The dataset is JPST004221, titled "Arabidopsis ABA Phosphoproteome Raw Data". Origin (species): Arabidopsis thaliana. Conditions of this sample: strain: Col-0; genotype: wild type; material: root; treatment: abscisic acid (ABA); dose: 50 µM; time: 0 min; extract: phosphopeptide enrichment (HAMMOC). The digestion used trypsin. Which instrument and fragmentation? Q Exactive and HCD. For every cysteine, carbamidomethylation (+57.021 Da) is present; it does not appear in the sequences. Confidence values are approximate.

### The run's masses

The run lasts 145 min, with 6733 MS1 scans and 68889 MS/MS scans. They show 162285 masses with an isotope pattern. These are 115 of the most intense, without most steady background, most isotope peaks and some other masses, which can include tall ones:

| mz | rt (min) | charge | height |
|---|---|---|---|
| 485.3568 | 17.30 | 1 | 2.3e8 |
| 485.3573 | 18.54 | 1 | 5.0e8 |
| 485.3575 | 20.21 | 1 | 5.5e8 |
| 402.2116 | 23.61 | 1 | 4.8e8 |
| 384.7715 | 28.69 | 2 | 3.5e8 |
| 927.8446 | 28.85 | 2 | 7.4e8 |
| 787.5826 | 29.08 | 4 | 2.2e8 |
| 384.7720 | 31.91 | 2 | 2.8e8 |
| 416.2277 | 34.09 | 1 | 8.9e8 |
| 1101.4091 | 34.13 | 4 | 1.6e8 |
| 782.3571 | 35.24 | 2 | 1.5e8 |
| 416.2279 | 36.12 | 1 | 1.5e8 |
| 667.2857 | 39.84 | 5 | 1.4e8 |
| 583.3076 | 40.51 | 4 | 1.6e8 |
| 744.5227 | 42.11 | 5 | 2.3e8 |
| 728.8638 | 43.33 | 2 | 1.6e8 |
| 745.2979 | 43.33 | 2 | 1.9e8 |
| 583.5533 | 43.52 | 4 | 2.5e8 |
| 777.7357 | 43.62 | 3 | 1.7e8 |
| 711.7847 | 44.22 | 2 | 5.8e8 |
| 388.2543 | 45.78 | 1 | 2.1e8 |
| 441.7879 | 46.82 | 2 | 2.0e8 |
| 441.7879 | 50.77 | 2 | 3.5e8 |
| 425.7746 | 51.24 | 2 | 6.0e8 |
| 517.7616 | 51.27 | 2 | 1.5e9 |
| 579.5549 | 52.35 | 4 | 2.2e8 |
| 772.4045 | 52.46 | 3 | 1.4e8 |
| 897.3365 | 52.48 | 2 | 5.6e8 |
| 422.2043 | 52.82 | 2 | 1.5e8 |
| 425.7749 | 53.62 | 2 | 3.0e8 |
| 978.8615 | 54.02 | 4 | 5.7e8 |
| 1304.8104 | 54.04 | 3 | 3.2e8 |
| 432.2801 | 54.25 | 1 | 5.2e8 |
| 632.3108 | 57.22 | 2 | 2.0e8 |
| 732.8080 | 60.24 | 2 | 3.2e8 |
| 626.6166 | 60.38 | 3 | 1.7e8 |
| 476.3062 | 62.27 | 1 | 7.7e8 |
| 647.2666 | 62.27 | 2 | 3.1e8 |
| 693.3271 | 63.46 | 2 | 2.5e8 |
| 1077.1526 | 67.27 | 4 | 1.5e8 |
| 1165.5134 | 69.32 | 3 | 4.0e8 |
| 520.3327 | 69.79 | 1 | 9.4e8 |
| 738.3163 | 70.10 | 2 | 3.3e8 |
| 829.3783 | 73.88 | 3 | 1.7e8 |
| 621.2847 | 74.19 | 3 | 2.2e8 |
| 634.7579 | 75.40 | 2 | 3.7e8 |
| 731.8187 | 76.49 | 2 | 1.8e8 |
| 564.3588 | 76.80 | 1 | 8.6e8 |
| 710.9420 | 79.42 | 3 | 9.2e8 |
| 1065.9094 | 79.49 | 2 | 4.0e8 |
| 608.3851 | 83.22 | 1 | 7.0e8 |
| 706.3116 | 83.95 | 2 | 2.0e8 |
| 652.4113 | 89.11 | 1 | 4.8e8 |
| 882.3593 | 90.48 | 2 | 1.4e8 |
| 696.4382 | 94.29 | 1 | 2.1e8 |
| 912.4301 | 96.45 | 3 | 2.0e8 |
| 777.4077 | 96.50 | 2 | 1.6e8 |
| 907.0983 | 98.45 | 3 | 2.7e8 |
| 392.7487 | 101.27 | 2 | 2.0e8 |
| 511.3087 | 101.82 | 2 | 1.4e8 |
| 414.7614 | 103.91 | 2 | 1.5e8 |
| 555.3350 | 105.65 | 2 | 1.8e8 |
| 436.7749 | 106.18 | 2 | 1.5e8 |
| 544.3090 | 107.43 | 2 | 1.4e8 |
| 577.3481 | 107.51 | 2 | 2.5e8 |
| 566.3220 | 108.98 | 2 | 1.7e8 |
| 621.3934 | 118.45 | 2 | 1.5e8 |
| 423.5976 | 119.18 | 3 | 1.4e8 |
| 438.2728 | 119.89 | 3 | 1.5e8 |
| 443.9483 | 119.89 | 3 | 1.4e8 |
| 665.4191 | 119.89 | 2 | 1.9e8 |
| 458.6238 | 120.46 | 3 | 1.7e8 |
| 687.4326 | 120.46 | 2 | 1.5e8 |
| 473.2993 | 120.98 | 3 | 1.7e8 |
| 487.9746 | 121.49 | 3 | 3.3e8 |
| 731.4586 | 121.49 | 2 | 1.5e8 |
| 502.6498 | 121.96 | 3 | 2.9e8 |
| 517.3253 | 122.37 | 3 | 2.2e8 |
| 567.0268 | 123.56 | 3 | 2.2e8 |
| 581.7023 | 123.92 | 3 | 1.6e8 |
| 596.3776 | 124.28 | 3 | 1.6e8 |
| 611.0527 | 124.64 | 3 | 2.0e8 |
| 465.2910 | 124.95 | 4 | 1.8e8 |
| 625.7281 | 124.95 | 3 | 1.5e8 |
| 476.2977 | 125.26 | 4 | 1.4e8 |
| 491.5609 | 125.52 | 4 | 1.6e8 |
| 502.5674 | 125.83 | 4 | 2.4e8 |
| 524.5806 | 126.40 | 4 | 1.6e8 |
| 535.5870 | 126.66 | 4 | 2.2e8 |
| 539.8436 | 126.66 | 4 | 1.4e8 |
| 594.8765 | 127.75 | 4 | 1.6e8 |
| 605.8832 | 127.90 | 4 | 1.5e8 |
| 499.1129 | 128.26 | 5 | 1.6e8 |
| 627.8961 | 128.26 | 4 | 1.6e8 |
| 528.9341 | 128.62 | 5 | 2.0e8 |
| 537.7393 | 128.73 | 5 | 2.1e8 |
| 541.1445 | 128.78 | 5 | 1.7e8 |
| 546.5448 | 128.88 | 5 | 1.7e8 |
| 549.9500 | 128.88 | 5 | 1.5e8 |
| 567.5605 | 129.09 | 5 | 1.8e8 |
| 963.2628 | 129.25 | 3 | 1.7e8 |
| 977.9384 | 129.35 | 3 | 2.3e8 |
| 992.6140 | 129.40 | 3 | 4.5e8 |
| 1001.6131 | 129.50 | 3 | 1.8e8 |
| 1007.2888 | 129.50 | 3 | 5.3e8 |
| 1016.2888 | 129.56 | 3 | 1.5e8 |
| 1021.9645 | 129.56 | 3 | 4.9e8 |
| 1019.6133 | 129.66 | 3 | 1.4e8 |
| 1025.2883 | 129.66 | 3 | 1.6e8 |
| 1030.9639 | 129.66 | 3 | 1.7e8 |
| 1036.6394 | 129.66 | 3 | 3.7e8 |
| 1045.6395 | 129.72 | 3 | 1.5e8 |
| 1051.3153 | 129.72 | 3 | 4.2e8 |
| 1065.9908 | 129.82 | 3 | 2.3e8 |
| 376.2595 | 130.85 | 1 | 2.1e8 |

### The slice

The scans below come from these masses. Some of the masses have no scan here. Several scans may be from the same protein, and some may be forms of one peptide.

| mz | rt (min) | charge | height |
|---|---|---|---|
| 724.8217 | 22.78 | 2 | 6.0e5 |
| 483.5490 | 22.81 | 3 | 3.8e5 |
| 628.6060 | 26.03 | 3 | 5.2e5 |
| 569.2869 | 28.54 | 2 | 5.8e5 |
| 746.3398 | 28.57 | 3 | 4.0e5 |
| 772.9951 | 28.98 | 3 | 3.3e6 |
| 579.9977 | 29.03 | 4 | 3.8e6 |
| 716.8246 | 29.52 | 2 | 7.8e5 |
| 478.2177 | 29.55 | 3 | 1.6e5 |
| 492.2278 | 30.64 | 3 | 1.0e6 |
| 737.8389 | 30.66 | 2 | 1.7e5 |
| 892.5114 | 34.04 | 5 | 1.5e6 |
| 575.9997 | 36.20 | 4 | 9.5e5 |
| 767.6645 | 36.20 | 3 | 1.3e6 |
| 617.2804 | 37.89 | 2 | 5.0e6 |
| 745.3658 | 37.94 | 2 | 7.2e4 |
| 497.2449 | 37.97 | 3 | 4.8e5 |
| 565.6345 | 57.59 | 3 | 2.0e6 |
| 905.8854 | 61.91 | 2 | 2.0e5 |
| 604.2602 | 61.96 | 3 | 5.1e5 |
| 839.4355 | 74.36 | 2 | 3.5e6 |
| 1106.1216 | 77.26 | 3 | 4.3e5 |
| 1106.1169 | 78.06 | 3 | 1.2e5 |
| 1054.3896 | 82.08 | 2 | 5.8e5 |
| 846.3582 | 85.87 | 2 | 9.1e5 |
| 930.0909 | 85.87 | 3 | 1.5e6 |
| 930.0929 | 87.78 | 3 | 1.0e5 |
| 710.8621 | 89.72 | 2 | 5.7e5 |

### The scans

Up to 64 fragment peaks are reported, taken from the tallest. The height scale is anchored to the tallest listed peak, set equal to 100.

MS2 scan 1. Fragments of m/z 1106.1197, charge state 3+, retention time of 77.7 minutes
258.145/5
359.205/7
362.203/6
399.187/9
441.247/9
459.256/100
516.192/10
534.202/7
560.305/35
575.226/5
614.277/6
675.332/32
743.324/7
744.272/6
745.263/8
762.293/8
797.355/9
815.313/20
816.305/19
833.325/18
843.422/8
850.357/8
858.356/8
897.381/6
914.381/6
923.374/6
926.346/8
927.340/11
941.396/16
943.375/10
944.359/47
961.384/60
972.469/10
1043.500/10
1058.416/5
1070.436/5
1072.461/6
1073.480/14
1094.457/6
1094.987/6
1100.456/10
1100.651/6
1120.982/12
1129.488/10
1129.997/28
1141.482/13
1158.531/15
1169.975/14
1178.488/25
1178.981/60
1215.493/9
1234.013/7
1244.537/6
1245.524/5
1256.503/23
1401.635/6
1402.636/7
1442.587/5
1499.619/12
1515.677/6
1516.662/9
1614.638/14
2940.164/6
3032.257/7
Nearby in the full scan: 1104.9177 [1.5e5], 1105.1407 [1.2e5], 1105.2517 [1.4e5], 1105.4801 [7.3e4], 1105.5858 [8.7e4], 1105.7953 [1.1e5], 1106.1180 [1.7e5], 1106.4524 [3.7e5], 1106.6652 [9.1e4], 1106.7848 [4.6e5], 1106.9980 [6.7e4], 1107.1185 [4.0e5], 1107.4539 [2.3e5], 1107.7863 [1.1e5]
Best hit: EAWM[Oxidation]NNAQPSVDNTENGWDAES[Phospho]VDTPSQK
Probability correct: 99%
Fragment matches: 258.145 y2-NH3+, 362.203 y3+, 399.187 internal PSVD, 441.247 y4-H2O+, 459.256 y4+, 516.192 b4-H2O+, 534.202 b4+, 560.305 y5+, 614.277 internal PSVDNT, 675.332 y6+, 744.272 b6-H2O+, 745.263 b6-NH3+, 762.293 b6+, 815.313 b7-H2O+, 816.305 b7-NH3+, 833.325 b7+, 843.422 y8-H3PO4+, 897.381 b8-CH4SO+, 941.396 y8+, 943.375 b8-H2O+, 944.359 b8-NH3+, 961.384 b8+, 972.469 y9-H3PO4+, 1043.500 y10-H3PO4+, 1070.436 y9+, 1129.488 y21-H3PO4++, 1141.482 y10+, 1158.531 y11-H3PO4+, 1169.975 y21-NH3++, 1178.488 y21++, 1178.981 y21++ M+1, 1234.013 y22-NH3++, 1244.537 b11+, 1256.503 y11+, 1401.635 y13-H3PO4+, 1402.636 y13-H3PO4+ M+1, 1442.587 y12+, 1499.619 y13+, 1515.677 y14-H3PO4+

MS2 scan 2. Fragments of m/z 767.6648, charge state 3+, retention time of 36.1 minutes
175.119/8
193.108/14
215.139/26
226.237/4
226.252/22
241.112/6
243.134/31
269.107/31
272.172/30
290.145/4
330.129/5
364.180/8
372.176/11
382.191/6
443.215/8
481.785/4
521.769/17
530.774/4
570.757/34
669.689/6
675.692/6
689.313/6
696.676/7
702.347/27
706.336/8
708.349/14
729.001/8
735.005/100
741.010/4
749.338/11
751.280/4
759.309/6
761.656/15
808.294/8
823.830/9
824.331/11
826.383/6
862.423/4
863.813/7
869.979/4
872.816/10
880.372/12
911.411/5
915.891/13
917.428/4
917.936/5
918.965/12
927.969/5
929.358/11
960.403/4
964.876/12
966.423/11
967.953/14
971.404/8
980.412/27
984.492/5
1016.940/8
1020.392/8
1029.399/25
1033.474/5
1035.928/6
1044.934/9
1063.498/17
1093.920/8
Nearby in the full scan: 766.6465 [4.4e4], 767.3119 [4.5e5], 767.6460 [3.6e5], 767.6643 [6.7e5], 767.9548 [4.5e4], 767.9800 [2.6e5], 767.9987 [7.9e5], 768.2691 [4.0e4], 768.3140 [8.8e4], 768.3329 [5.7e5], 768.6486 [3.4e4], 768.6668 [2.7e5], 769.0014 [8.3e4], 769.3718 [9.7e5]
Best hit: HMLSQQTPGT[Phospho]PRT[Phospho]PRT[Phospho]PR
Probability correct: 85%
Fragment matches: 175.119 y1+, 241.112 a2+, 269.107 b2+, 272.172 y2+, 364.180 b3-H2O+, 382.191 b3+, 521.769 y8-H3PO4++, 570.757 y8++, 689.313 y5-NH3+, 706.336 y5+, 735.005 p-H3PO4+++, 749.338 b13-H3PO4++, 761.656 p-H2O+++, 826.383 b7+, 911.411 y15-H3PO4++, 915.891 b15-H2O++, 960.403 y15++, 966.423 b16-H3PO4++, 967.953 y16-H3PO4++, 1016.940 y16++, 1033.474 y17-H3PO4++, 1063.498 b10-H3PO4+

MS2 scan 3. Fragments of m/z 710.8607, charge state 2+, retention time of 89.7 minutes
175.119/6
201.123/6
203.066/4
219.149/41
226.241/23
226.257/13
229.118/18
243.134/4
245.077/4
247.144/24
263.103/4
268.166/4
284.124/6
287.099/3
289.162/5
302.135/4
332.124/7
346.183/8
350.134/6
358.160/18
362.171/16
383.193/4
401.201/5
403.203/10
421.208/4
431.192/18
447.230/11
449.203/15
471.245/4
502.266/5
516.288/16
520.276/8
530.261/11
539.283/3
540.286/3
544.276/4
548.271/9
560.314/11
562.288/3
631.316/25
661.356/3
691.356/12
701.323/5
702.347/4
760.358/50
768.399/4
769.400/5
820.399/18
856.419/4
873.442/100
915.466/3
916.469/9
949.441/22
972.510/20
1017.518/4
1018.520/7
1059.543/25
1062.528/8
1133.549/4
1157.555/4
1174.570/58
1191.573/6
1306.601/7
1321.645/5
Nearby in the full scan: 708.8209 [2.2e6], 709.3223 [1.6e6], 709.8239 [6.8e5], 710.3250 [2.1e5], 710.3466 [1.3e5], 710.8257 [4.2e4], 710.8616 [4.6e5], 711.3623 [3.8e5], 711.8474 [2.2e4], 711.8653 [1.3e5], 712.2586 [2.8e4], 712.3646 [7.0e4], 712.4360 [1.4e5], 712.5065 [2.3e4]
Best hit: VFDSVLEDLNNR
Probability correct: 99%
Fragment matches: 175.119 y1+, 203.066 internal DS, 219.149 a2+, 243.134 internal LE, 245.077 internal ED, 247.144 b2+, 263.103 internal FD, 284.124 internal DSV-H2O, 289.162 y2+, 302.135 internal DSV, 332.124 internal FDS-H2O, 350.134 internal FDS, 362.171 b3+, 403.203 y3+, 421.208 a4+, 431.192 b4-H2O+, 449.203 b4+, 516.288 y4+, 520.276 a5+, 530.261 b5-H2O+, 548.271 b5+, 631.316 y5+, 661.356 b6+, 702.347 p-NH3++, 760.358 y6+, 856.419 y7-NH3+, 873.442 y7+, 972.510 y8+, 1059.543 y9+, 1174.570 y10+, 1321.645 y11+
Another precursor seems to contribute: IDELEEMLTGNR, charge 2, m/z 710.35; its peaks: 229.118 b2+, 346.183 y3+, 358.160 b3+, 447.230 y4+, 471.245 b4+, 560.314 y5+, 691.356 y6+, 820.399 y7+, 949.441 y8+, 1062.528 y9+, 1191.573 y10+, 1306.601 y11+

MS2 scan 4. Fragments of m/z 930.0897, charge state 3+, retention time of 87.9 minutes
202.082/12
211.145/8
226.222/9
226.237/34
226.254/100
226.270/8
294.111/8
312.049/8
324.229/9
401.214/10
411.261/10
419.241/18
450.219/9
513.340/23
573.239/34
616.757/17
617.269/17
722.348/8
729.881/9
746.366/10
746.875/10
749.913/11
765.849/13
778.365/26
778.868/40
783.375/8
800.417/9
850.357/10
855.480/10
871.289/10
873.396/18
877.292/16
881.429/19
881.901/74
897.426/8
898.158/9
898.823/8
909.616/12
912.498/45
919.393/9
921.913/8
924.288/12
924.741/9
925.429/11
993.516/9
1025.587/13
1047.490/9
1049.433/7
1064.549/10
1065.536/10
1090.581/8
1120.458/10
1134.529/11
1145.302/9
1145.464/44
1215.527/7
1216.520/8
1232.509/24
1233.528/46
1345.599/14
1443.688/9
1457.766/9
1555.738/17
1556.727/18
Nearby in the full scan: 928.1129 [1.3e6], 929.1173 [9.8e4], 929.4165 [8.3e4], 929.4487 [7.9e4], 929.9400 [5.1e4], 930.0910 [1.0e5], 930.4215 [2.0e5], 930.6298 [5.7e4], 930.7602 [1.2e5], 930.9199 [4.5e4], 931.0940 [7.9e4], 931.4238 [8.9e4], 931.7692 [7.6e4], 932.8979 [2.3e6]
Best hit: NSENSAASSASNLPILSPS[Phospho]SSGSLSSEK
Probability correct: 35%
Alternative assignments: NSENSAASSASNLPILSPSSSGS[Phospho]LSSEK (25%); NSENSAASSASNLPILSPSSS[Phospho]GSLSSEK (15%); NSENSAASSASNLPILSPSS[Phospho]SGSLSSEK (10%)
Localization is not certain.
Fragment matches, assuming the first: 202.082 b2+, 324.229 internal LPI, 411.261 internal PILS, 450.219 y4+, 573.239 y11++, 616.757 y12++, 778.365 y15++, 778.868 y15++ M+1, 881.429 y9+, 897.426 p-H3PO4+++, 919.393 b10+, 1047.490 y11-H3PO4+, 1120.458 b12+, 1134.529 y12-H3PO4+, 1145.464 y11+, 1215.527 b13-H2O+, 1216.520 b13-NH3+, 1232.509 y12+, 1233.528 b13+, 1345.599 y13+, 1443.688 b15+, 1457.766 y15-H3PO4+, 1555.738 y15+, 1556.727 b16+

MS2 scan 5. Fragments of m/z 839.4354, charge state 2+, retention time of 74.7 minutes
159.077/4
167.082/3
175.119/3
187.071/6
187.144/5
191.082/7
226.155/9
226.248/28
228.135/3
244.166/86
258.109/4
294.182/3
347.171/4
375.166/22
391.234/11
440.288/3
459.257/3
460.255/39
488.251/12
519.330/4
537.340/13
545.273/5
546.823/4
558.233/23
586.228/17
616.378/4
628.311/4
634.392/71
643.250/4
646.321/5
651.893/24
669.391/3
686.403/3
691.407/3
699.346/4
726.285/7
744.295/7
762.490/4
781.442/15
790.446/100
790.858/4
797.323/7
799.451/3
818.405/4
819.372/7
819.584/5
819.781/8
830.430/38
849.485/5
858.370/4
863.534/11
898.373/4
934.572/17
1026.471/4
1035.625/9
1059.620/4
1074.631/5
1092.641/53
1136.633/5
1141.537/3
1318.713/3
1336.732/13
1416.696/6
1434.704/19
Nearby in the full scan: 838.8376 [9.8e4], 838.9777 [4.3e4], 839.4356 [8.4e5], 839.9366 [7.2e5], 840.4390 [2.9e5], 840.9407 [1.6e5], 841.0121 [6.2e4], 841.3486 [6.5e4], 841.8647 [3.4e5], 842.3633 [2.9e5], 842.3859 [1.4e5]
Best hit: [Gln->pyro-Glu]-QPS[Phospho]PIGTATKPPPVPK
Probability correct: 99%
Fragment matches: 159.077 internal GT, 191.082 b2-H2O+, 226.155 y2-H2O+, 244.166 y2+, 294.182 internal PPV, 375.166 b4-H3PO4+, 391.234 internal PPPV, 440.288 y4+, 488.251 b5-H3PO4+, 537.340 y5+, 545.273 b6-H3PO4+, 546.823 y11++, 558.233 a5+, 586.228 b5+, 634.392 y6+, 643.250 b6+, 646.321 b7-H3PO4+, 651.893 y13++, 686.403 y14-H3PO4++, 726.285 b7-H2O+, 744.295 b7+, 762.490 y7+, 790.446 p-H3PO4++, 797.323 b8-H2O+, 818.405 b9-H3PO4+, 830.430 p-H2O++, 863.534 y8+, 898.373 b9-H2O+, 934.572 y9+, 1026.471 b10-H2O+, 1035.625 y10+, 1074.631 y11-H2O+, 1092.641 y11+, 1141.537 b11+, 1336.732 b14-H3PO4+, 1416.696 b14-H2O+, 1434.704 b14+

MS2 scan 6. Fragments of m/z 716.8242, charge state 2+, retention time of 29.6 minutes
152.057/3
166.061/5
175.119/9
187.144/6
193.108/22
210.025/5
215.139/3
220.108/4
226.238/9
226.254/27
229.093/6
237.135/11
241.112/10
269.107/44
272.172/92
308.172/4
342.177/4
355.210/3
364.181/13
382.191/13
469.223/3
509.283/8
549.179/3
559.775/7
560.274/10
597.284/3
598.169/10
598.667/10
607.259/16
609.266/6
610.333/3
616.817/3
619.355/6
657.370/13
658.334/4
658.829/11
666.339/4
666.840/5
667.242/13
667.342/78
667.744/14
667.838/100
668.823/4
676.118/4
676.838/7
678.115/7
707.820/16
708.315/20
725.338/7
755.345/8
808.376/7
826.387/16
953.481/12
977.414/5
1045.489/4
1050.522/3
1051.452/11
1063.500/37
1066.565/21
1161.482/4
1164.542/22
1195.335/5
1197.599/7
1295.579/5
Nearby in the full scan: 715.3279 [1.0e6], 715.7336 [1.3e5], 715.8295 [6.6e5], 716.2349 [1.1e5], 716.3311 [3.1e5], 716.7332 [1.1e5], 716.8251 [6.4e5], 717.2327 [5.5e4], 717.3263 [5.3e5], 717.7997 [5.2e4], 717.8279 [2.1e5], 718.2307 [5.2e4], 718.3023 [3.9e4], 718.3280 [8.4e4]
Relative to scan 2, the neutral mass is about 868.34 Da lighter. Recurring here: scan 2's b2+, b3+, b7+, y1+ and y2+.
Best hit: HMLSQQTPGT[Phospho]PR
Probability correct: 99%
Fragment matches: 175.119 y1+, 241.112 a2+, 269.107 b2+, 272.172 y2+, 355.210 y3-H3PO4+, 364.181 b3-H2O+, 382.191 b3+, 469.223 b4+, 509.283 y5-H3PO4+, 597.284 b5+, 607.259 y5+, 610.333 y6-H3PO4+, 667.838 p-H3PO4++, 707.820 p-H2O++, 708.315 p-H2O++ M+1, 725.338 b6+, 808.376 b7-H2O+, 826.387 b7+, 953.481 y9-H3PO4+, 1051.452 y9+, 1063.500 b10-H3PO4+, 1066.565 y10-H3PO4+, 1161.482 b10+, 1164.542 y10+, 1197.599 y11-H3PO4+, 1295.579 y11+

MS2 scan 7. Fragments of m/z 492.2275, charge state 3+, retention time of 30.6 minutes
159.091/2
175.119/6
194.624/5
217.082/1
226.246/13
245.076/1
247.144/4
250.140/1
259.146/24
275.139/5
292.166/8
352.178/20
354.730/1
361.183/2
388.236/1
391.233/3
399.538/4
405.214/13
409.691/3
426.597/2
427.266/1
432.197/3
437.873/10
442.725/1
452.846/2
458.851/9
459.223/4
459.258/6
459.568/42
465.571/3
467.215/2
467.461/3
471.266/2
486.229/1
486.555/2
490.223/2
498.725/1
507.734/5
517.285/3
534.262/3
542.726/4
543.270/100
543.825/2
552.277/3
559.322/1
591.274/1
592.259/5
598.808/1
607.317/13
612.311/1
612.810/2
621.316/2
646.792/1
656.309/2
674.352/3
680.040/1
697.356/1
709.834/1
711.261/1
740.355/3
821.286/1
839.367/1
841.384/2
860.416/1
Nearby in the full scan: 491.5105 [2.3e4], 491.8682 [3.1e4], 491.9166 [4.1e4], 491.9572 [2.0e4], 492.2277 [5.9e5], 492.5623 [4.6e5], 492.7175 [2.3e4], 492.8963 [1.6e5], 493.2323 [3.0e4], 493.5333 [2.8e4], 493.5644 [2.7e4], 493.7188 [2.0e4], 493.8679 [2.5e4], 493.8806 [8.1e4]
Best hit: YKVS[Phospho]VDADEGRR
Probability correct: 99%
Fragment matches: 175.119 y1+, 194.624 y3++, 217.082 internal DE-CO, 245.076 internal DE, 250.140 y4-H2O++, 259.146 y4++, 275.139 b2-NH3+, 292.166 b2+, 352.178 y6++, 388.236 y3+, 391.233 b3+, 409.691 y7++, 437.873 y11+++, 459.223 y8++, 459.568 p-H3PO4+++, 486.229 p-H2O+++, 486.555 p-NH3+++, 517.285 y4+, 542.726 y9++, 543.270 y10-H3PO4++, 559.322 b5-H3PO4+, 592.259 y10++, 607.317 y11-H3PO4++, 656.309 y11++, 674.352 b6-H3PO4+, 860.416 b8-H3PO4+

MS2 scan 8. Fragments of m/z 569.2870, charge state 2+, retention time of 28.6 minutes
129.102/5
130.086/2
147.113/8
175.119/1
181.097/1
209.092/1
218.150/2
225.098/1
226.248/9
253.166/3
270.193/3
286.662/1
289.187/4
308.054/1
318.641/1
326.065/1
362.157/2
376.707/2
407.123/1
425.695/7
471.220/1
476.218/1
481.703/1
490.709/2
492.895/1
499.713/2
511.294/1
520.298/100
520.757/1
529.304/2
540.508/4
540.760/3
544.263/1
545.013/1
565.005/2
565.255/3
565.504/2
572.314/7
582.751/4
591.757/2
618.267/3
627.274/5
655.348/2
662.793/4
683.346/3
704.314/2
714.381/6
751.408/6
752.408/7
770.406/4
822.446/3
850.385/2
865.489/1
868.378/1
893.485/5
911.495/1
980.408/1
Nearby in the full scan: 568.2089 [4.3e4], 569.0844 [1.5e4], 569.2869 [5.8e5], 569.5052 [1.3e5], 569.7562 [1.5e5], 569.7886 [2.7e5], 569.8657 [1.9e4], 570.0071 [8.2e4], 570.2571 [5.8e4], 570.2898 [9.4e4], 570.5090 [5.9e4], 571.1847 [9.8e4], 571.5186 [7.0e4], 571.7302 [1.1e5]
Best hit: LRPTVS[Phospho]DAAK
Probability correct: 90%
Alternative assignments: LRPT[Phospho]VSDAAK (10%)
Localization is not certain.
Fragment matches, assuming the first: 129.102 y1-H2O+, 130.086 y1-NH3+, 147.113 y1+, 218.150 y2+, 253.166 b2-NH3+, 270.193 b2+, 289.187 y3+, 520.298 p-H3PO4++, 751.408 b7-H3PO4+, 770.406 y8-H3PO4+, 822.446 b8-H3PO4+, 868.378 y8+, 893.485 b9-H3PO4+

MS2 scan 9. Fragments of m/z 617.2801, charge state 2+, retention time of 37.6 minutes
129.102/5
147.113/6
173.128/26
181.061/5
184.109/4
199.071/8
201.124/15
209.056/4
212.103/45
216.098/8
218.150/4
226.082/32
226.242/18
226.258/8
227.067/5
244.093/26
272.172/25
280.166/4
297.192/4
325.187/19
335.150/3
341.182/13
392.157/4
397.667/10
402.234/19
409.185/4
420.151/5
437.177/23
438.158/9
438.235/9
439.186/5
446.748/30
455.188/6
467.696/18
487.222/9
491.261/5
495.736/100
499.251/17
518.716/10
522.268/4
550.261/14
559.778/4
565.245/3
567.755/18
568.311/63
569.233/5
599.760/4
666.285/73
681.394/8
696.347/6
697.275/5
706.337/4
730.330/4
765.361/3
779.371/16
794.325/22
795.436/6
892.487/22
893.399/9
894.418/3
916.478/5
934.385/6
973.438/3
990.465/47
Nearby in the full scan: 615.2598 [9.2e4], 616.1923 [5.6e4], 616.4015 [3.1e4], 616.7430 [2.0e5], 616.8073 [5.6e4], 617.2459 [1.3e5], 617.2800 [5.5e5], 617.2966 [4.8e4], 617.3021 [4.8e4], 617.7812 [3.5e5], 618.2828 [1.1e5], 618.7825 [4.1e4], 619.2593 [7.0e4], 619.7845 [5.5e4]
Best hit: ENPNLPS[Phospho]PSAK
Probability correct: 98%
Fragment matches: 129.102 y1-H2O+, 147.113 y1+, 184.109 internal NP-CO, 201.124 y2-NH3+, 212.103 internal NP, 216.098 a2+, 218.150 y2+, 226.082 b2-H2O+, 227.067 b2-NH3+, 244.093 b2+, 325.187 internal PNL, 402.234 y4+, 437.177 b4-H2O+, 438.158 b4-NH3+, 446.748 y9-H3PO4++, 455.188 b4+, 487.222 y9-NH3++, 495.736 y9++, 550.261 b5-H2O+, 568.311 y6-H3PO4+, 569.233 y5+, 666.285 y6+, 681.394 y7-H3PO4+, 779.371 y7+, 795.436 y8-H3PO4+, 892.487 y9-H3PO4+, 973.438 y9-NH3+, 990.465 y9+

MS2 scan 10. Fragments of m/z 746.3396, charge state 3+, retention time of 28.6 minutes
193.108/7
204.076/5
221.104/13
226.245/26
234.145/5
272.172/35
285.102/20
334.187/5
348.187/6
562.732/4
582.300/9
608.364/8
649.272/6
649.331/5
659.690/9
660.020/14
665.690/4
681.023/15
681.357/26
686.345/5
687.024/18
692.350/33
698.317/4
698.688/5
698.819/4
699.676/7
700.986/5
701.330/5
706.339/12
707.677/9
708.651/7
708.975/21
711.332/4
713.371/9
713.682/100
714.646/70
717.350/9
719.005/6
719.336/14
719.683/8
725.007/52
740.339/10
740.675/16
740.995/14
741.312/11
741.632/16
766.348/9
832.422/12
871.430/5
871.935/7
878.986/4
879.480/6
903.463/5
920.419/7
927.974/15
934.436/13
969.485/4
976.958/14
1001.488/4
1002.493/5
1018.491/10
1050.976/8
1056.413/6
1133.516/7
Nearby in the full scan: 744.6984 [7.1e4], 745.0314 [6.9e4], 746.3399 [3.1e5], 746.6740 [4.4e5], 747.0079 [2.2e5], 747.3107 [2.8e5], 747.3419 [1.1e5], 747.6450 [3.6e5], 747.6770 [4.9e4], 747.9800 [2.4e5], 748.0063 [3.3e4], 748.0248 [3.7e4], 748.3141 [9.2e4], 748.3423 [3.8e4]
Best hit: HM[Oxidation]LSQQTPGTPRT[Phospho]PRT[Phospho]PR
Probability correct: 65%
Alternative assignments: HM[Oxidation]LSQQTPGT[Phospho]PRTPRT[Phospho]PR (20%)
Localization is not certain.
Fragment matches, assuming the first: 221.104 b2-CH4SO+, 272.172 y2+, 285.102 b2+, 334.187 b3-CH4SO+, 608.364 y5-H3PO4+, 649.331 y11-H3PO4++, 698.317 y11++, 698.819 y11++ M+1, 706.339 y5+, 713.682 p-H3PO4+++, 717.350 b13-H3PO4++, 725.007 p-CH4SO+++, 740.339 p-H2O+++, 740.675 p-H2O+++ M+1, 871.430 y15-H3PO4++, 871.935 y15-H3PO4++ M+1, 920.419 y15++, 927.974 y16-H3PO4++, 934.436 b16-H3PO4++, 976.958 y16++, 1001.488 y17-H3PO4++

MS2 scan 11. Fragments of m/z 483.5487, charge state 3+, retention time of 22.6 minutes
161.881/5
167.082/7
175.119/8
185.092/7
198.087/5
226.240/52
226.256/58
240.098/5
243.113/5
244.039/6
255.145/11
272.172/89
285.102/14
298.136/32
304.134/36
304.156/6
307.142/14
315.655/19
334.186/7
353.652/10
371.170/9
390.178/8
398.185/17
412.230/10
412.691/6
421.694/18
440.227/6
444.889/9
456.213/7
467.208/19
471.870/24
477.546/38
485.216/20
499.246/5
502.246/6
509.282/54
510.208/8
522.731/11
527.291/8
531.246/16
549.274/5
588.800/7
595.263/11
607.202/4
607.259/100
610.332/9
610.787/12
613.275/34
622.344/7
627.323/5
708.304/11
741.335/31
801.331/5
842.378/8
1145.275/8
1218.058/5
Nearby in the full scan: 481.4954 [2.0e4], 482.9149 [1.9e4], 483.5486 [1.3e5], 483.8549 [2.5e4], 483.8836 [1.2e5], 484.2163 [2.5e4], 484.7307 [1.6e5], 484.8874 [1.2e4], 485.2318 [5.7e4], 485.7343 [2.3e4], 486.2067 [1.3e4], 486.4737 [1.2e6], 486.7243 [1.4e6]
Compared with scan 6, the neutral mass is about 15.99 Da heavier. Shared peaks include scan 6's y1+, y2+ and y5+. Moved by the same mass: scan 6's b2+ to 285.102, b3+ to 398.185, b4+ to 485.216, b5+ to 613.275, b6+ to 741.335.
Best hit: HM[Oxidation]LSQQTPGT[Phospho]PR
Probability correct: 99%
Fragment matches: 175.119 y1+, 243.113 b4++, 255.145 y2-NH3+, 272.172 y2+, 285.102 b2+, 298.136 b5-H2O++, 304.134 y5++, 307.142 b5++, 334.186 b3-CH4SO+, 371.170 b6++, 398.185 b3+, 412.230 y4-H3PO4+, 412.691 b7-H2O++, 421.694 b7++, 467.208 b4-H2O+, 477.546 p-H2O+++, 485.216 b4+, 509.282 y5-H3PO4+, 510.208 y4+, 549.274 b5-CH4SO+, 595.263 b5-H2O+, 607.259 y5+, 610.332 y6-H3PO4+, 613.275 b5+, 708.304 y6+, 741.335 b6+, 842.378 b7+

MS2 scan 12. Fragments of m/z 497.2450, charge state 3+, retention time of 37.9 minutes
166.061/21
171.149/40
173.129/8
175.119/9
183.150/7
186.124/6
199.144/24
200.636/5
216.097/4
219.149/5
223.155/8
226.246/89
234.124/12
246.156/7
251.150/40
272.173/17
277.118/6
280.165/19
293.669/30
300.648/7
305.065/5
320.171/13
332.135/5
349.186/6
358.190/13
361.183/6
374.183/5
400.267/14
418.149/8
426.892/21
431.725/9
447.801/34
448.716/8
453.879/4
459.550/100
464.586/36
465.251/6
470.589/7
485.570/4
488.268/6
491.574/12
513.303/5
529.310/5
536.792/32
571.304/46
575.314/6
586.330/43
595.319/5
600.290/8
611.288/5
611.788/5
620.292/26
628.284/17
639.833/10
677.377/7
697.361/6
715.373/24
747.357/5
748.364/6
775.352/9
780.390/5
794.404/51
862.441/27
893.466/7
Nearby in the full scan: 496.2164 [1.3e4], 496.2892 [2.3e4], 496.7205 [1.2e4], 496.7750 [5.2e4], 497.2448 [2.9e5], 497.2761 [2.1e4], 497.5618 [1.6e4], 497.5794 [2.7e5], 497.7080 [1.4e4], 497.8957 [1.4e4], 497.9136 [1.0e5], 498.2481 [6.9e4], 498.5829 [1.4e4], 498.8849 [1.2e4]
Best hit: IHS[Phospho]PLFEGEKPR
Probability correct: 99%
Fragment matches: 175.119 y1+, 200.636 y3++, 223.155 a2+, 251.150 b2+, 272.173 y2+, 277.118 internal FE, 293.669 y5++, 305.065 internal HS[Phospho], 320.171 b3-H3PO4+, 349.186 y6-H2O++, 358.190 y6++, 400.267 y3+, 418.149 b3+, 431.725 y7++, 459.550 y11+++, 464.586 p-H3PO4+++, 488.268 y8++, 491.574 p-NH3+++, 529.310 y4+, 536.792 y9++, 571.304 y10-H3PO4++, 586.330 y5+, 600.290 a5+, 611.288 y10-H2O++, 611.788 y10-H2O++ M+1, 620.292 y10++, 628.284 b5+, 639.833 y11-H3PO4++, 677.377 b6-H3PO4+, 697.361 y6-H2O+, 715.373 y6+, 747.357 a6+, 775.352 b6+, 862.441 y7+

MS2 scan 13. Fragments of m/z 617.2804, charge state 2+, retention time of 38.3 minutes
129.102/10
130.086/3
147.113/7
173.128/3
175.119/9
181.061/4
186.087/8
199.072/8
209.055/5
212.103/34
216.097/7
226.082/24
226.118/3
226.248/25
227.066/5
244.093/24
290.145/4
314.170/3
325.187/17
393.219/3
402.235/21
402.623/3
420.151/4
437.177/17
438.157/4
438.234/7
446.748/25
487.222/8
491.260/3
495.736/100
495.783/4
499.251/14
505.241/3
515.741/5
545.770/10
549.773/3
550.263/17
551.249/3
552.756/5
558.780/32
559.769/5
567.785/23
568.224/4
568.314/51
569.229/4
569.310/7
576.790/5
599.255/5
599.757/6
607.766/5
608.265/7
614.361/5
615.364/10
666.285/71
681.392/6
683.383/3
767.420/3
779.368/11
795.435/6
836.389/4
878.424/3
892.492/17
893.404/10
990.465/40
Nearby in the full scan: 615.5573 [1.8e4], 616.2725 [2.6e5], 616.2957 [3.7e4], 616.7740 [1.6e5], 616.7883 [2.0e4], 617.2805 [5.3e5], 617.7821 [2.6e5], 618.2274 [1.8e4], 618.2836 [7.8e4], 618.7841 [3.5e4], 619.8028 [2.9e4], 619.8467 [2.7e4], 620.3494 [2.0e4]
The same precursor as scan 9. The peaks in common include that scan's b2+, y1+, y4+, y5+, y6+, y7+, y9+ and y9++.
Best hit: ENPNLPS[Phospho]PSAK
Probability correct: 99%
Fragment matches: 129.102 y1-H2O+, 130.086 y1-NH3+, 147.113 y1+, 212.103 internal NP, 216.097 a2+, 226.082 b2-H2O+, 227.066 b2-NH3+, 244.093 b2+, 325.187 internal PNL, 402.235 y4+, 437.177 b4-H2O+, 438.157 b4-NH3+, 446.748 y9-H3PO4++, 487.222 y9-NH3++, 495.736 y9++, 550.263 b5-H2O+, 551.249 b5-NH3+, 552.756 y10++, 568.314 y6-H3PO4+, 569.229 y5+, 666.285 y6+, 681.392 y7-H3PO4+, 779.368 y7+, 795.435 y8-H3PO4+, 892.492 y9-H3PO4+, 893.404 y8+, 990.465 y9+

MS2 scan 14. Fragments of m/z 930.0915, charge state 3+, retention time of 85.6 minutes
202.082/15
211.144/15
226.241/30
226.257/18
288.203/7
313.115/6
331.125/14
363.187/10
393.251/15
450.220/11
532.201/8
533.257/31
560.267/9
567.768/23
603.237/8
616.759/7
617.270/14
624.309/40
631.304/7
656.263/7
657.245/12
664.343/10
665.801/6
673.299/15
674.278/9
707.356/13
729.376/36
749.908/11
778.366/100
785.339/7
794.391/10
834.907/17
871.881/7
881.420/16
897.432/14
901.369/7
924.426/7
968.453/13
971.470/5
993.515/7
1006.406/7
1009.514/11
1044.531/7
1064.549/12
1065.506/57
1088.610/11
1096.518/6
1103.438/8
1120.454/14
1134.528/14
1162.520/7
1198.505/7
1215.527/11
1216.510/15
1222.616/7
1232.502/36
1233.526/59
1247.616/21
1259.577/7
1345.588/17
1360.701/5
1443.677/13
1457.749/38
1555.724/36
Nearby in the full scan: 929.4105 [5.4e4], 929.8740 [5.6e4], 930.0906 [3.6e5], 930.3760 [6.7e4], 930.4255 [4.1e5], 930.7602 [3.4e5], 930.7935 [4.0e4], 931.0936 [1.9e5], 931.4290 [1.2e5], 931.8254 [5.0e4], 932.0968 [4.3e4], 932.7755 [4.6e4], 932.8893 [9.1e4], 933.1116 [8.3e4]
Best hit: NSENSAASSASNLPILS[Phospho]PSSSGSLSSEK
Probability correct: 99%
Fragment matches: 202.082 b2+, 211.144 internal LP, 313.115 b3-H2O+, 331.125 b3+, 363.187 y3+, 450.220 y4+, 532.201 b5+, 533.257 y11++, 567.768 y12-H3PO4++, 603.237 b6+, 616.759 y12++, 624.309 y13-H3PO4++, 656.263 b7-H2O+, 657.245 b7-NH3+, 673.299 y13++, 674.278 b7+, 707.356 y7+, 729.376 y15-H3PO4++, 778.366 y15++, 794.391 y8+, 834.907 y16++, 881.420 y9+, 897.432 p-H3PO4+++, 901.369 b10-H2O+, 968.453 y10+, 1006.406 b11+, 1044.531 y22-H3PO4++, 1065.506 y11+, 1120.454 b12+, 1134.528 y12-H3PO4+, 1215.527 b13-H2O+, 1216.510 b13-NH3+, 1232.502 y12+, 1233.526 b13+, 1247.616 y13-H3PO4+, 1345.588 y13+, 1360.701 y14-H3PO4+, 1443.677 b15+, 1457.749 y15-H3PO4+, 1555.724 y15+

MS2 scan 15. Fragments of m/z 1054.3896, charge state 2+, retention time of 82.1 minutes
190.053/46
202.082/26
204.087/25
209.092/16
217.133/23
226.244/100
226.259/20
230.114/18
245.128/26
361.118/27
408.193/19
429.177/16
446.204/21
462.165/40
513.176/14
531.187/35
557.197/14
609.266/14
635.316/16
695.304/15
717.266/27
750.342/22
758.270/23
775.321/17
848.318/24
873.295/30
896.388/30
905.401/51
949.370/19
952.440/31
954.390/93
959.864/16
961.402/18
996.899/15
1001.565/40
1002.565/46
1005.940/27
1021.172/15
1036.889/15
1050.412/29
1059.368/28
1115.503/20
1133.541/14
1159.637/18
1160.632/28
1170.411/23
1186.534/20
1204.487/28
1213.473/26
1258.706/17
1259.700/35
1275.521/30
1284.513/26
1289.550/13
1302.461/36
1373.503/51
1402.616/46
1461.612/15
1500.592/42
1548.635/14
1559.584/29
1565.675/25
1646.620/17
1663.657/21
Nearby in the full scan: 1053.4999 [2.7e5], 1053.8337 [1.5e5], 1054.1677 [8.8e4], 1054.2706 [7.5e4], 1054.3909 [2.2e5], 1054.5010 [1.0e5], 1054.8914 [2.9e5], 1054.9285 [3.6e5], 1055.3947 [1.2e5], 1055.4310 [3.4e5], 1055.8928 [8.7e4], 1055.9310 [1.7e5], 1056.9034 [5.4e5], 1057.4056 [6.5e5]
Best hit: [Acetyl]-M[Oxidation]NGTSWADQWDNSGDS[Phospho]AK
Probability correct: 95%
Fragment matches: 190.053 b1+, 361.118 b3+, 446.204 internal TSWA, 462.165 b4+, 531.187 b5-H2O+, 557.197 y5+, 717.266 b6-H2O+, 758.270 y7+, 775.321 y8-H3PO4+, 873.295 y8+, 959.864 y17++, 961.402 y9-H3PO4+, 1059.368 y9+, 1170.411 y10-NH3+, 1204.487 y11-H3PO4+, 1275.521 y12-H3PO4+, 1302.461 y11+, 1373.503 y12+, 1461.612 y13-H3PO4+, 1548.635 y14-H3PO4+, 1559.584 y13+, 1646.620 y14+

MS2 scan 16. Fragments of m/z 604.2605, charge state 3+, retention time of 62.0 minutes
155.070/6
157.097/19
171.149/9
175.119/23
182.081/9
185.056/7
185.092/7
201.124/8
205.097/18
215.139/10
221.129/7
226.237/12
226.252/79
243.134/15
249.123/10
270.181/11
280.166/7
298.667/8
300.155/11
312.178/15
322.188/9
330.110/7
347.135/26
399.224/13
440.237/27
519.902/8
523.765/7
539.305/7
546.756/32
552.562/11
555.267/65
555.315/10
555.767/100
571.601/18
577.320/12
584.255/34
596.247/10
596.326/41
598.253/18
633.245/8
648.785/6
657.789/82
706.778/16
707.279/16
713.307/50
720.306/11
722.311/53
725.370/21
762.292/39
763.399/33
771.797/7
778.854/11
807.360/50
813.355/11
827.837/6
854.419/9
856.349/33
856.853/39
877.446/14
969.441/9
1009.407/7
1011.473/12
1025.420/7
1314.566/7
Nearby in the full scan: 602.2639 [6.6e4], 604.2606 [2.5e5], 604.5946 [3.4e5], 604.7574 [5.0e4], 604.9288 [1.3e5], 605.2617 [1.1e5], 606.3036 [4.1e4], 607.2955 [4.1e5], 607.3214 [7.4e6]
Best hit: VGIEFS[Phospho]EDEEGVQHR
Probability correct: 99%
Fragment matches: 157.097 b2+, 175.119 y1+, 215.139 internal IE-CO, 243.134 internal IE, 270.181 b3+, 298.667 y5++, 300.155 internal GIE, 312.178 y2+, 399.224 b4+, 440.237 y3+, 539.305 y4+, 571.601 p-H3PO4+++, 584.255 y10-H3PO4++, 596.326 y5+, 598.253 p-H2O+++, 633.245 y10++, 657.789 y11-H3PO4++, 706.778 y11++, 707.279 y11++ M+1, 722.311 y12-H3PO4++, 725.370 y6+, 762.292 y12-H2O++, 778.854 y13-H3PO4++, 807.360 y14-H3PO4++, 827.837 y13++, 854.419 y7+, 856.349 y14++, 856.853 y14++ M+1, 969.441 y8+, 1314.566 y11-H3PO4+

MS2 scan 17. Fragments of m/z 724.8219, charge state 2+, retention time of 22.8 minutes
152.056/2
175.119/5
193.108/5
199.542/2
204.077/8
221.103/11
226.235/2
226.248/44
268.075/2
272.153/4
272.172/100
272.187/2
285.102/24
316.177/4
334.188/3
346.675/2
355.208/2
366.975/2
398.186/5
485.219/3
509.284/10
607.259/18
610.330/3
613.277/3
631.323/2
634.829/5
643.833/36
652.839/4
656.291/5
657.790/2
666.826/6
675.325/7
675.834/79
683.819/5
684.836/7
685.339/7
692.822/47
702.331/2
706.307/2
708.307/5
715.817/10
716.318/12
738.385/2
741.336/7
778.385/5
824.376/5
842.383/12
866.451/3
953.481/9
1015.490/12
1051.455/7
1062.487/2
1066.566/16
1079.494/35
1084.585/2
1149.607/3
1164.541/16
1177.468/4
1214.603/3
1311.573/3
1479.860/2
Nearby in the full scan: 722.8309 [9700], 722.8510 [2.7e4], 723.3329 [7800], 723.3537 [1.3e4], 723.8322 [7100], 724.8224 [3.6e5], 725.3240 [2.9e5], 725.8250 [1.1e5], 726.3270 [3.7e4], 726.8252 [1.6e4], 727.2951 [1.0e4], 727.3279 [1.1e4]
Same neutral mass as scan 11, in a different charge state and at about the same time. The peaks in common include that scan's b4+, b5+, b6+, b7+, y1+, y2+, y5+ and y6+.
Best hit: HM[Oxidation]LSQQTPGT[Phospho]PR
Probability correct: 99%
Fragment matches: 175.119 y1+, 221.103 b2-CH4SO+, 272.172 y2+, 285.102 b2+, 334.188 b3-CH4SO+, 355.208 y3-H3PO4+, 398.186 b3+, 485.219 b4+, 509.284 y5-H3PO4+, 607.259 y5+, 610.330 y6-H3PO4+, 613.277 b5+, 656.291 y11++, 675.834 p-H3PO4++, 692.822 p-CH4SO++, 708.307 y6+, 715.817 p-H2O++, 716.318 p-H2O++ M+1, 738.385 y7-H3PO4+, 741.336 b6+, 778.385 b7-CH4SO+, 824.376 b7-H2O+, 842.383 b7+, 866.451 y8-H3PO4+, 953.481 y9-H3PO4+, 1051.455 y9+, 1066.566 y10-H3PO4+, 1079.494 b10-H3PO4+, 1164.541 y10+, 1177.468 b10+, 1311.573 y11+

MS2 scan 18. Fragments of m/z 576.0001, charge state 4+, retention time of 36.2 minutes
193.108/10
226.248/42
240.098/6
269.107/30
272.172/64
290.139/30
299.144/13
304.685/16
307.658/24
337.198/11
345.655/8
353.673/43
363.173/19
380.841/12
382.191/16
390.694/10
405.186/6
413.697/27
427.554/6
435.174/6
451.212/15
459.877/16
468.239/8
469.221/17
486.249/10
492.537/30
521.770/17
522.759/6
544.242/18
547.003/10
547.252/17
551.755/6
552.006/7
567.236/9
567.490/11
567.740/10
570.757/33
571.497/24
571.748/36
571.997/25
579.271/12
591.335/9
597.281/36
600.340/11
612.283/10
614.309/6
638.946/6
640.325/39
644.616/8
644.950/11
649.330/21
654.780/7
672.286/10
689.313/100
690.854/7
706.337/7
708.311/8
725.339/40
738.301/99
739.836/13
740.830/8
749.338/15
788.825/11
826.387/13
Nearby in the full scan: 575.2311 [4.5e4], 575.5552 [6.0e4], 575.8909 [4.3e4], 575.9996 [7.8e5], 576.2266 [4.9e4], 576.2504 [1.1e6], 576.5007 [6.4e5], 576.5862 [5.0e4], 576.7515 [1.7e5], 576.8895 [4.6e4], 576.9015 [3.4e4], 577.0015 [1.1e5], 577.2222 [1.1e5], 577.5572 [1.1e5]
Same neutral mass as scan 2, in a different charge state and at about the same time. Shared peaks include scan 2's b2+, b3+, b7+, y2+, y5+ and y8++.
Best hit: HMLSQQTPGT[Phospho]PRT[Phospho]PRT[Phospho]PR
Probability correct: 98%
Fragment matches: 269.107 b2+, 272.172 y2+, 290.139 b5-H2O++, 299.144 b5++, 304.685 y5-H3PO4++, 353.673 y5++, 363.173 b6++, 380.841 y8+++, 382.191 b3+, 405.186 b7-NH3++, 413.697 b7++, 435.174 y3-H2O+, 451.212 b4-H2O+, 469.221 b4+, 492.537 y11+++, 521.770 y8-H3PO4++, 570.757 y8++, 571.497 p-H2O++++, 571.748 p-NH3++++, 571.997 p-NH3++++ M+1, 579.271 b5-H2O+, 597.281 b5+, 689.313 y5-NH3+, 706.337 y5+, 708.311 b6-NH3+, 725.339 b6+, 738.301 y11++, 739.836 y12-H3PO4++, 749.338 b13-H3PO4++, 788.825 y12++, 826.387 b7+

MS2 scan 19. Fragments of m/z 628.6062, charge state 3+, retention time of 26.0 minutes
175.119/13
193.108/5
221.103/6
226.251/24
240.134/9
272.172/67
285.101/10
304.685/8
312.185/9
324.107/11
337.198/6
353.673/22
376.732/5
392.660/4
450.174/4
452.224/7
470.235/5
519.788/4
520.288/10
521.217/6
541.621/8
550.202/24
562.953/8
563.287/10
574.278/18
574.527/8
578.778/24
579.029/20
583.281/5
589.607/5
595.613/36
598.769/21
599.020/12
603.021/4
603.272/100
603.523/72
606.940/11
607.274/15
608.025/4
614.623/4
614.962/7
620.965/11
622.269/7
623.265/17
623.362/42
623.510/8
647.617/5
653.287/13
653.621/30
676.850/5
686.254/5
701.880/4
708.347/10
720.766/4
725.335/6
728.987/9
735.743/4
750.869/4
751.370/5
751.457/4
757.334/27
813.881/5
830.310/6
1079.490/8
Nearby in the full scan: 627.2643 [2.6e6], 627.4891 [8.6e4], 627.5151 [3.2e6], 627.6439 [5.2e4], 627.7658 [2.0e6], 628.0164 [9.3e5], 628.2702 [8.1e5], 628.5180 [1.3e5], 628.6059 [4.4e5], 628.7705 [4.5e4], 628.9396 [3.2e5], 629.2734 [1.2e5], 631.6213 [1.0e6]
Best hit: HM[Oxidation]LSQQTPGT[Phospho]PRT[Phospho]PR via the M+1 peak
Probability correct: 50%
Fragment matches: 175.119 y1+, 221.103 b2-CH4SO+, 272.172 y2+, 285.101 b2+, 304.685 y5-H3PO4++, 353.673 y5++, 521.217 y8++, 595.613 p-H3PO4+++, 606.940 p-CH4SO+++, 607.274 p-CH4SO+++ M+1, 622.269 p-H2O+++, 750.869 y13-H3PO4++, 751.370 y13-H3PO4++ M+1, 757.334 b13-H3PO4++, 1079.490 b10-H3PO4+

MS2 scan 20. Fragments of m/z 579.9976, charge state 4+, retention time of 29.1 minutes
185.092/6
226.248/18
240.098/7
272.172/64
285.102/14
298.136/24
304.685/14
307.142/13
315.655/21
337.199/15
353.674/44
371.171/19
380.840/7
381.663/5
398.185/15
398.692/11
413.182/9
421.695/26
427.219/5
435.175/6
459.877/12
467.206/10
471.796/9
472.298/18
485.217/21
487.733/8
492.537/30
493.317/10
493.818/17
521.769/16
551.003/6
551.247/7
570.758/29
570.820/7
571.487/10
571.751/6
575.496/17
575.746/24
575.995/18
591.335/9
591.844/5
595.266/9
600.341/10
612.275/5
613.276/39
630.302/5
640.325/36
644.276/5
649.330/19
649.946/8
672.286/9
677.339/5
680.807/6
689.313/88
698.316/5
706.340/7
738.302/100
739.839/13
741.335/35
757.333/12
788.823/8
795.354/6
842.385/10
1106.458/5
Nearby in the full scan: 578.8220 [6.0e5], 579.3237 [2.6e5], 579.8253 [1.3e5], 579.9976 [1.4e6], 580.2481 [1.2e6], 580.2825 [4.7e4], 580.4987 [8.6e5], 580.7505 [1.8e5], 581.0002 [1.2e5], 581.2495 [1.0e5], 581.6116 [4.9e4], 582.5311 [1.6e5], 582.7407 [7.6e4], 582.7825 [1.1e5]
Against scan 2, this peptide measures about 15.99 Da heavier. The peaks in common include that scan's y2+, y5+ and y8++. Shifted by that mass: scan 2's b2+ to 285.102, b3+ to 398.185, b7+ to 842.385.
Best hit: HM[Oxidation]LSQQTPGT[Phospho]PRT[Phospho]PRT[Phospho]PR
Probability correct: 99%
Fragment matches: 272.172 y2+, 285.102 b2+, 298.136 b5-H2O++, 304.685 y5-H3PO4++, 307.142 b5++, 353.674 y5++, 371.171 b6++, 380.840 y8+++, 398.185 b3+, 413.182 b7-NH3++, 421.695 b7++, 435.175 y3-H2O+, 467.206 b4-H2O+, 485.217 b4+, 492.537 y11+++, 521.769 y8-H3PO4++, 570.758 y8++, 575.496 p-H2O++++, 575.746 p-NH3++++, 575.995 p-NH3++++ M+1, 595.266 b5-H2O+, 612.275 y9-H3PO4++, 613.276 b5+, 677.339 b6-CH4SO+, 689.313 y5-NH3+, 706.340 y5+, 738.302 y11++, 739.839 y12-H3PO4++, 741.335 b6+, 757.333 b13-H3PO4++, 788.823 y12++, 842.385 b7+

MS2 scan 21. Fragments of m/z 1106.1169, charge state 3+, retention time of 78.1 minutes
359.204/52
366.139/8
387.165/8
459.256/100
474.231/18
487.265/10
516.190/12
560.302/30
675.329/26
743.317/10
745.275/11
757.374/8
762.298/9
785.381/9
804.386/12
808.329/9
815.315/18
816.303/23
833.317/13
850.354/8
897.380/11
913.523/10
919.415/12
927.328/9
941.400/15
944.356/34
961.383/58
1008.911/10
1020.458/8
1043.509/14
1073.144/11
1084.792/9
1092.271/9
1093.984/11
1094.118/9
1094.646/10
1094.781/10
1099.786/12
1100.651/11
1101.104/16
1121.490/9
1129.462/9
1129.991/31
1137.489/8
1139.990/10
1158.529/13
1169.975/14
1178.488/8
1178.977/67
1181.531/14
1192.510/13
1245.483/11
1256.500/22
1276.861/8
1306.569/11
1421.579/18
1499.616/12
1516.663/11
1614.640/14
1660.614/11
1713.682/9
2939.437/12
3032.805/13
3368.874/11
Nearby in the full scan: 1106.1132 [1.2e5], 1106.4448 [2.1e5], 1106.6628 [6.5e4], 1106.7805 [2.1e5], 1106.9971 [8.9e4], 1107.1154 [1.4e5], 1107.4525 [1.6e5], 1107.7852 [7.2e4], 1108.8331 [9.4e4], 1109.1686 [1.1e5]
The same precursor as scan 1 and at about the same time. Recurring here: that scan's b8+, y4+, y5+, y6+, y8+, y11+, y13+ and y21++.
Best hit: EAWM[Oxidation]NNAQPSVDNTENGWDAES[Phospho]VDTPSQK
Probability correct: 90%
Fragment matches: 387.165 b3+, 459.256 y4+, 516.190 b4-H2O+, 560.302 y5+, 675.329 y6+, 757.374 y7-NH3+, 762.298 b6+, 815.315 b7-H2O+, 816.303 b7-NH3+, 833.317 b7+, 897.380 b8-CH4SO+, 941.400 y8+, 944.356 b8-NH3+, 961.383 b8+, 1043.509 y10-H3PO4+, 1158.529 y11-H3PO4+, 1169.975 y21-NH3++, 1178.488 y21++, 1256.500 y11+, 1499.616 y13+

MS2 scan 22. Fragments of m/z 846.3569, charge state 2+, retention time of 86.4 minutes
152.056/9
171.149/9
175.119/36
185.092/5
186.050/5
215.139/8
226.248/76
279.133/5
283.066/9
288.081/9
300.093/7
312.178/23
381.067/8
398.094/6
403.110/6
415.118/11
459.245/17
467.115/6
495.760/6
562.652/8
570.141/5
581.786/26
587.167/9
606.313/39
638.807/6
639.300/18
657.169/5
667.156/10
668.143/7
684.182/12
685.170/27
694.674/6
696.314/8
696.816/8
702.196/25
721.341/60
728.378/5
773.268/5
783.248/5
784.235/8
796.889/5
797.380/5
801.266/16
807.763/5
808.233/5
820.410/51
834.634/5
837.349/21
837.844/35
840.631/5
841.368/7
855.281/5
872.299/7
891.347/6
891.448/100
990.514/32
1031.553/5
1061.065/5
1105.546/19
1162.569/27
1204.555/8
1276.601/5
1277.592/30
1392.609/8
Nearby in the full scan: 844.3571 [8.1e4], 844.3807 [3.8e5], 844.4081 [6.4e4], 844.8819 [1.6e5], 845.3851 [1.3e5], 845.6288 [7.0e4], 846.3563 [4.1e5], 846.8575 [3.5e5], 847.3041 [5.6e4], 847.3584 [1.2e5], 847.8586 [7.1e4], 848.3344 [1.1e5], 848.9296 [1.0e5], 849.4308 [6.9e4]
Best hit: no peptide assigned

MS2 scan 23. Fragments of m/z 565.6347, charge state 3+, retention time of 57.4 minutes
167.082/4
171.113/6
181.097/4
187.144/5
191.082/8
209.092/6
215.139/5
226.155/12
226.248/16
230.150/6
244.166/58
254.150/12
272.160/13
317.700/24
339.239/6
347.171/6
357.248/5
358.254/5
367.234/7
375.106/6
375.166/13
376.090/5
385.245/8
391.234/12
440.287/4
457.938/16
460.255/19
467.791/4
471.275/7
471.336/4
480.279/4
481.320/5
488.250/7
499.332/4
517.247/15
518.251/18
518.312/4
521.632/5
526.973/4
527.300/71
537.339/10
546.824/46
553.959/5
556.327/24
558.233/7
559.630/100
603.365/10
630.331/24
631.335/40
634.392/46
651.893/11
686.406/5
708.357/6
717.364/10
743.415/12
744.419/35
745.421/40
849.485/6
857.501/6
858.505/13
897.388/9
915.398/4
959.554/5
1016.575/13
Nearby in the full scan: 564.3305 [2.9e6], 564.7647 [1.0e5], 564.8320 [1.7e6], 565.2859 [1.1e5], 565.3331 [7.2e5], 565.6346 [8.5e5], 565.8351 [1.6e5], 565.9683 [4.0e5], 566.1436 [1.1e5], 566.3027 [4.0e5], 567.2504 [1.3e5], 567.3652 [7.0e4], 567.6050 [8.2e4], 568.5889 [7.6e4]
Compared with scan 5, this peptide measures about 17.03 Da heavier. The peaks in common include scan 5's y2+, y4+, y5+, y6+, y11++ and y13++.
Best hit: QPS[Phospho]PIGTATKPPPVPK
Probability correct: 99%
Fragment matches: 209.092 b2-NH3+, 226.155 y2-H2O+, 244.166 y2+, 317.700 y6++, 375.106 b3-H2O+, 376.090 b3-NH3+, 391.234 internal PPPV, 440.287 y4+, 467.791 y9++, 518.312 y10++, 537.339 y5+, 546.824 y11++, 559.630 p-H2O+++, 603.365 y12++, 634.392 y6+, 651.893 y13++, 686.406 y14-H3PO4++, 717.364 b14-H2O++, 915.398 b9-H2O+
Another precursor seems to contribute: LGTLLINNNR, charge 2, m/z 564.33; its peaks: 171.113 b2+, 272.160 b3+, 385.245 b4+, 517.247 y4+, 630.331 y5+, 743.415 y6+

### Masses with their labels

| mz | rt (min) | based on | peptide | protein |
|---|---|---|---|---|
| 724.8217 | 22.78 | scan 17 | HM[Oxidation]LSQQTPGT[Phospho]PR | UDP-GALT1 |
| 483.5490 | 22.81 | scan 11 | HM[Oxidation]LSQQTPGT[Phospho]PR | UDP-GALT1 |
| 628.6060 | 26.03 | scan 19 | HM[Oxidation]LSQQTPGT[Phospho]PRT[Phospho]PR via the M+1 peak (only a guess) | UDP-GALT1, if the peptide is right |
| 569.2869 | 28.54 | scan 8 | LRPTVS[Phospho]DAAK (site uncertain) | TRM26 |
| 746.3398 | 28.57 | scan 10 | HM[Oxidation]LSQQTPGTPRT[Phospho]PRT[Phospho]PR (site uncertain) | UDP-GALT1 |
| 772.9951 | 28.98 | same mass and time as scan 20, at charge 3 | HM[Oxidation]LSQQTPGT[Phospho]PRT[Phospho]PRT[Phospho]PR | UDP-GALT1 |
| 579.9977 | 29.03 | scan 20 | HM[Oxidation]LSQQTPGT[Phospho]PRT[Phospho]PRT[Phospho]PR | UDP-GALT1 |
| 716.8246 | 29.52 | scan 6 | HMLSQQTPGT[Phospho]PR | UDP-GALT1 |
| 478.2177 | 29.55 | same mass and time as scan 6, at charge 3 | HMLSQQTPGT[Phospho]PR | UDP-GALT1 |
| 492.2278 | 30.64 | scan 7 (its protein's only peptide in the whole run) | YKVS[Phospho]VDADEGRR | IMPA6 (rests on one peptide) |
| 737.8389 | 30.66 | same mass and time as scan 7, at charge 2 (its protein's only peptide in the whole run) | YKVS[Phospho]VDADEGRR | IMPA6 (rests on one peptide) |
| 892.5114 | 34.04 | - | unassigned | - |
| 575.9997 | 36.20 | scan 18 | HMLSQQTPGT[Phospho]PRT[Phospho]PRT[Phospho]PR | UDP-GALT1 |
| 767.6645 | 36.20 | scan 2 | HMLSQQTPGT[Phospho]PRT[Phospho]PRT[Phospho]PR | UDP-GALT1 |
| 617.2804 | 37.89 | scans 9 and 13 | ENPNLPS[Phospho]PSAK | At2g27140 (Q9ZVC6) |
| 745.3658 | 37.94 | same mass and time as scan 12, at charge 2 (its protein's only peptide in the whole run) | IHS[Phospho]PLFEGEKPR | Uncharacterized protein (A0MFL1) (rests on one peptide) |
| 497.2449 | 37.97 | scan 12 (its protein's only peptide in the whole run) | IHS[Phospho]PLFEGEKPR | Uncharacterized protein (A0MFL1) (rests on one peptide) |
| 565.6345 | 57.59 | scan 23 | QPS[Phospho]PIGTATKPPPVPK | At2g27140 (Q9ZVC6) |
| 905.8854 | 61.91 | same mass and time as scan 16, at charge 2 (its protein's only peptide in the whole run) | VGIEFS[Phospho]EDEEGVQHR | MCCA (rests on one peptide) |
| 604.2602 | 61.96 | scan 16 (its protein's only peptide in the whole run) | VGIEFS[Phospho]EDEEGVQHR | MCCA (rests on one peptide) |
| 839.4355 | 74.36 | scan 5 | [Gln->pyro-Glu]-QPS[Phospho]PIGTATKPPPVPK | At2g27140 (Q9ZVC6) |
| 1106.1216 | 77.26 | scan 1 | EAWM[Oxidation]NNAQPSVDNTENGWDAES[Phospho]VDTPSQK | CID3 |
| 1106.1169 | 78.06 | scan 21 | EAWM[Oxidation]NNAQPSVDNTENGWDAES[Phospho]VDTPSQK | CID3 |
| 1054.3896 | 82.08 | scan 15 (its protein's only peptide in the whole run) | [Acetyl]-M[Oxidation]NGTSWADQWDNSGDS[Phospho]AK | F14D16.17 (Q9LMC5) (rests on one peptide) |
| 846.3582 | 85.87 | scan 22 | unassigned | - |
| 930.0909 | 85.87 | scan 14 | NSENSAASSASNLPILS[Phospho]PSSSGSLSSEK | CID3 |
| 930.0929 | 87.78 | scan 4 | NSENSAASSASNLPILSPS[Phospho]SSGSLSSEK (site uncertain) | CID3 |
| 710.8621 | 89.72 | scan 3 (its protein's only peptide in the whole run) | VFDSVLEDLNNR | RNA polymerase II subunit A C-terminal domain phosphatase SSU72 (A0A178WB11) (rests on one peptide) |

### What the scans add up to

- Scans 1, 4, 14 and 21: 2 peptides of Polyadenylate-binding protein-interacting protein 3 (CID3, Q8L793). These scans cover residues 22-50 and 438-465 of its 587 residues.
- Scans 2, 6, 10, 11, 17, 18 and 20: 2 peptides of UDP-galactose transporter 1 (UDP-GALT1, Q9C521). These scans cover residues 301-318 of its 336 residues. Scan 19 may belong here too.
- Scans 5, 9, 13 and 23: 2 peptides of At2g27140 (At2g27140, Q9ZVC6). These scans cover residues 107-133 of its 224 residues.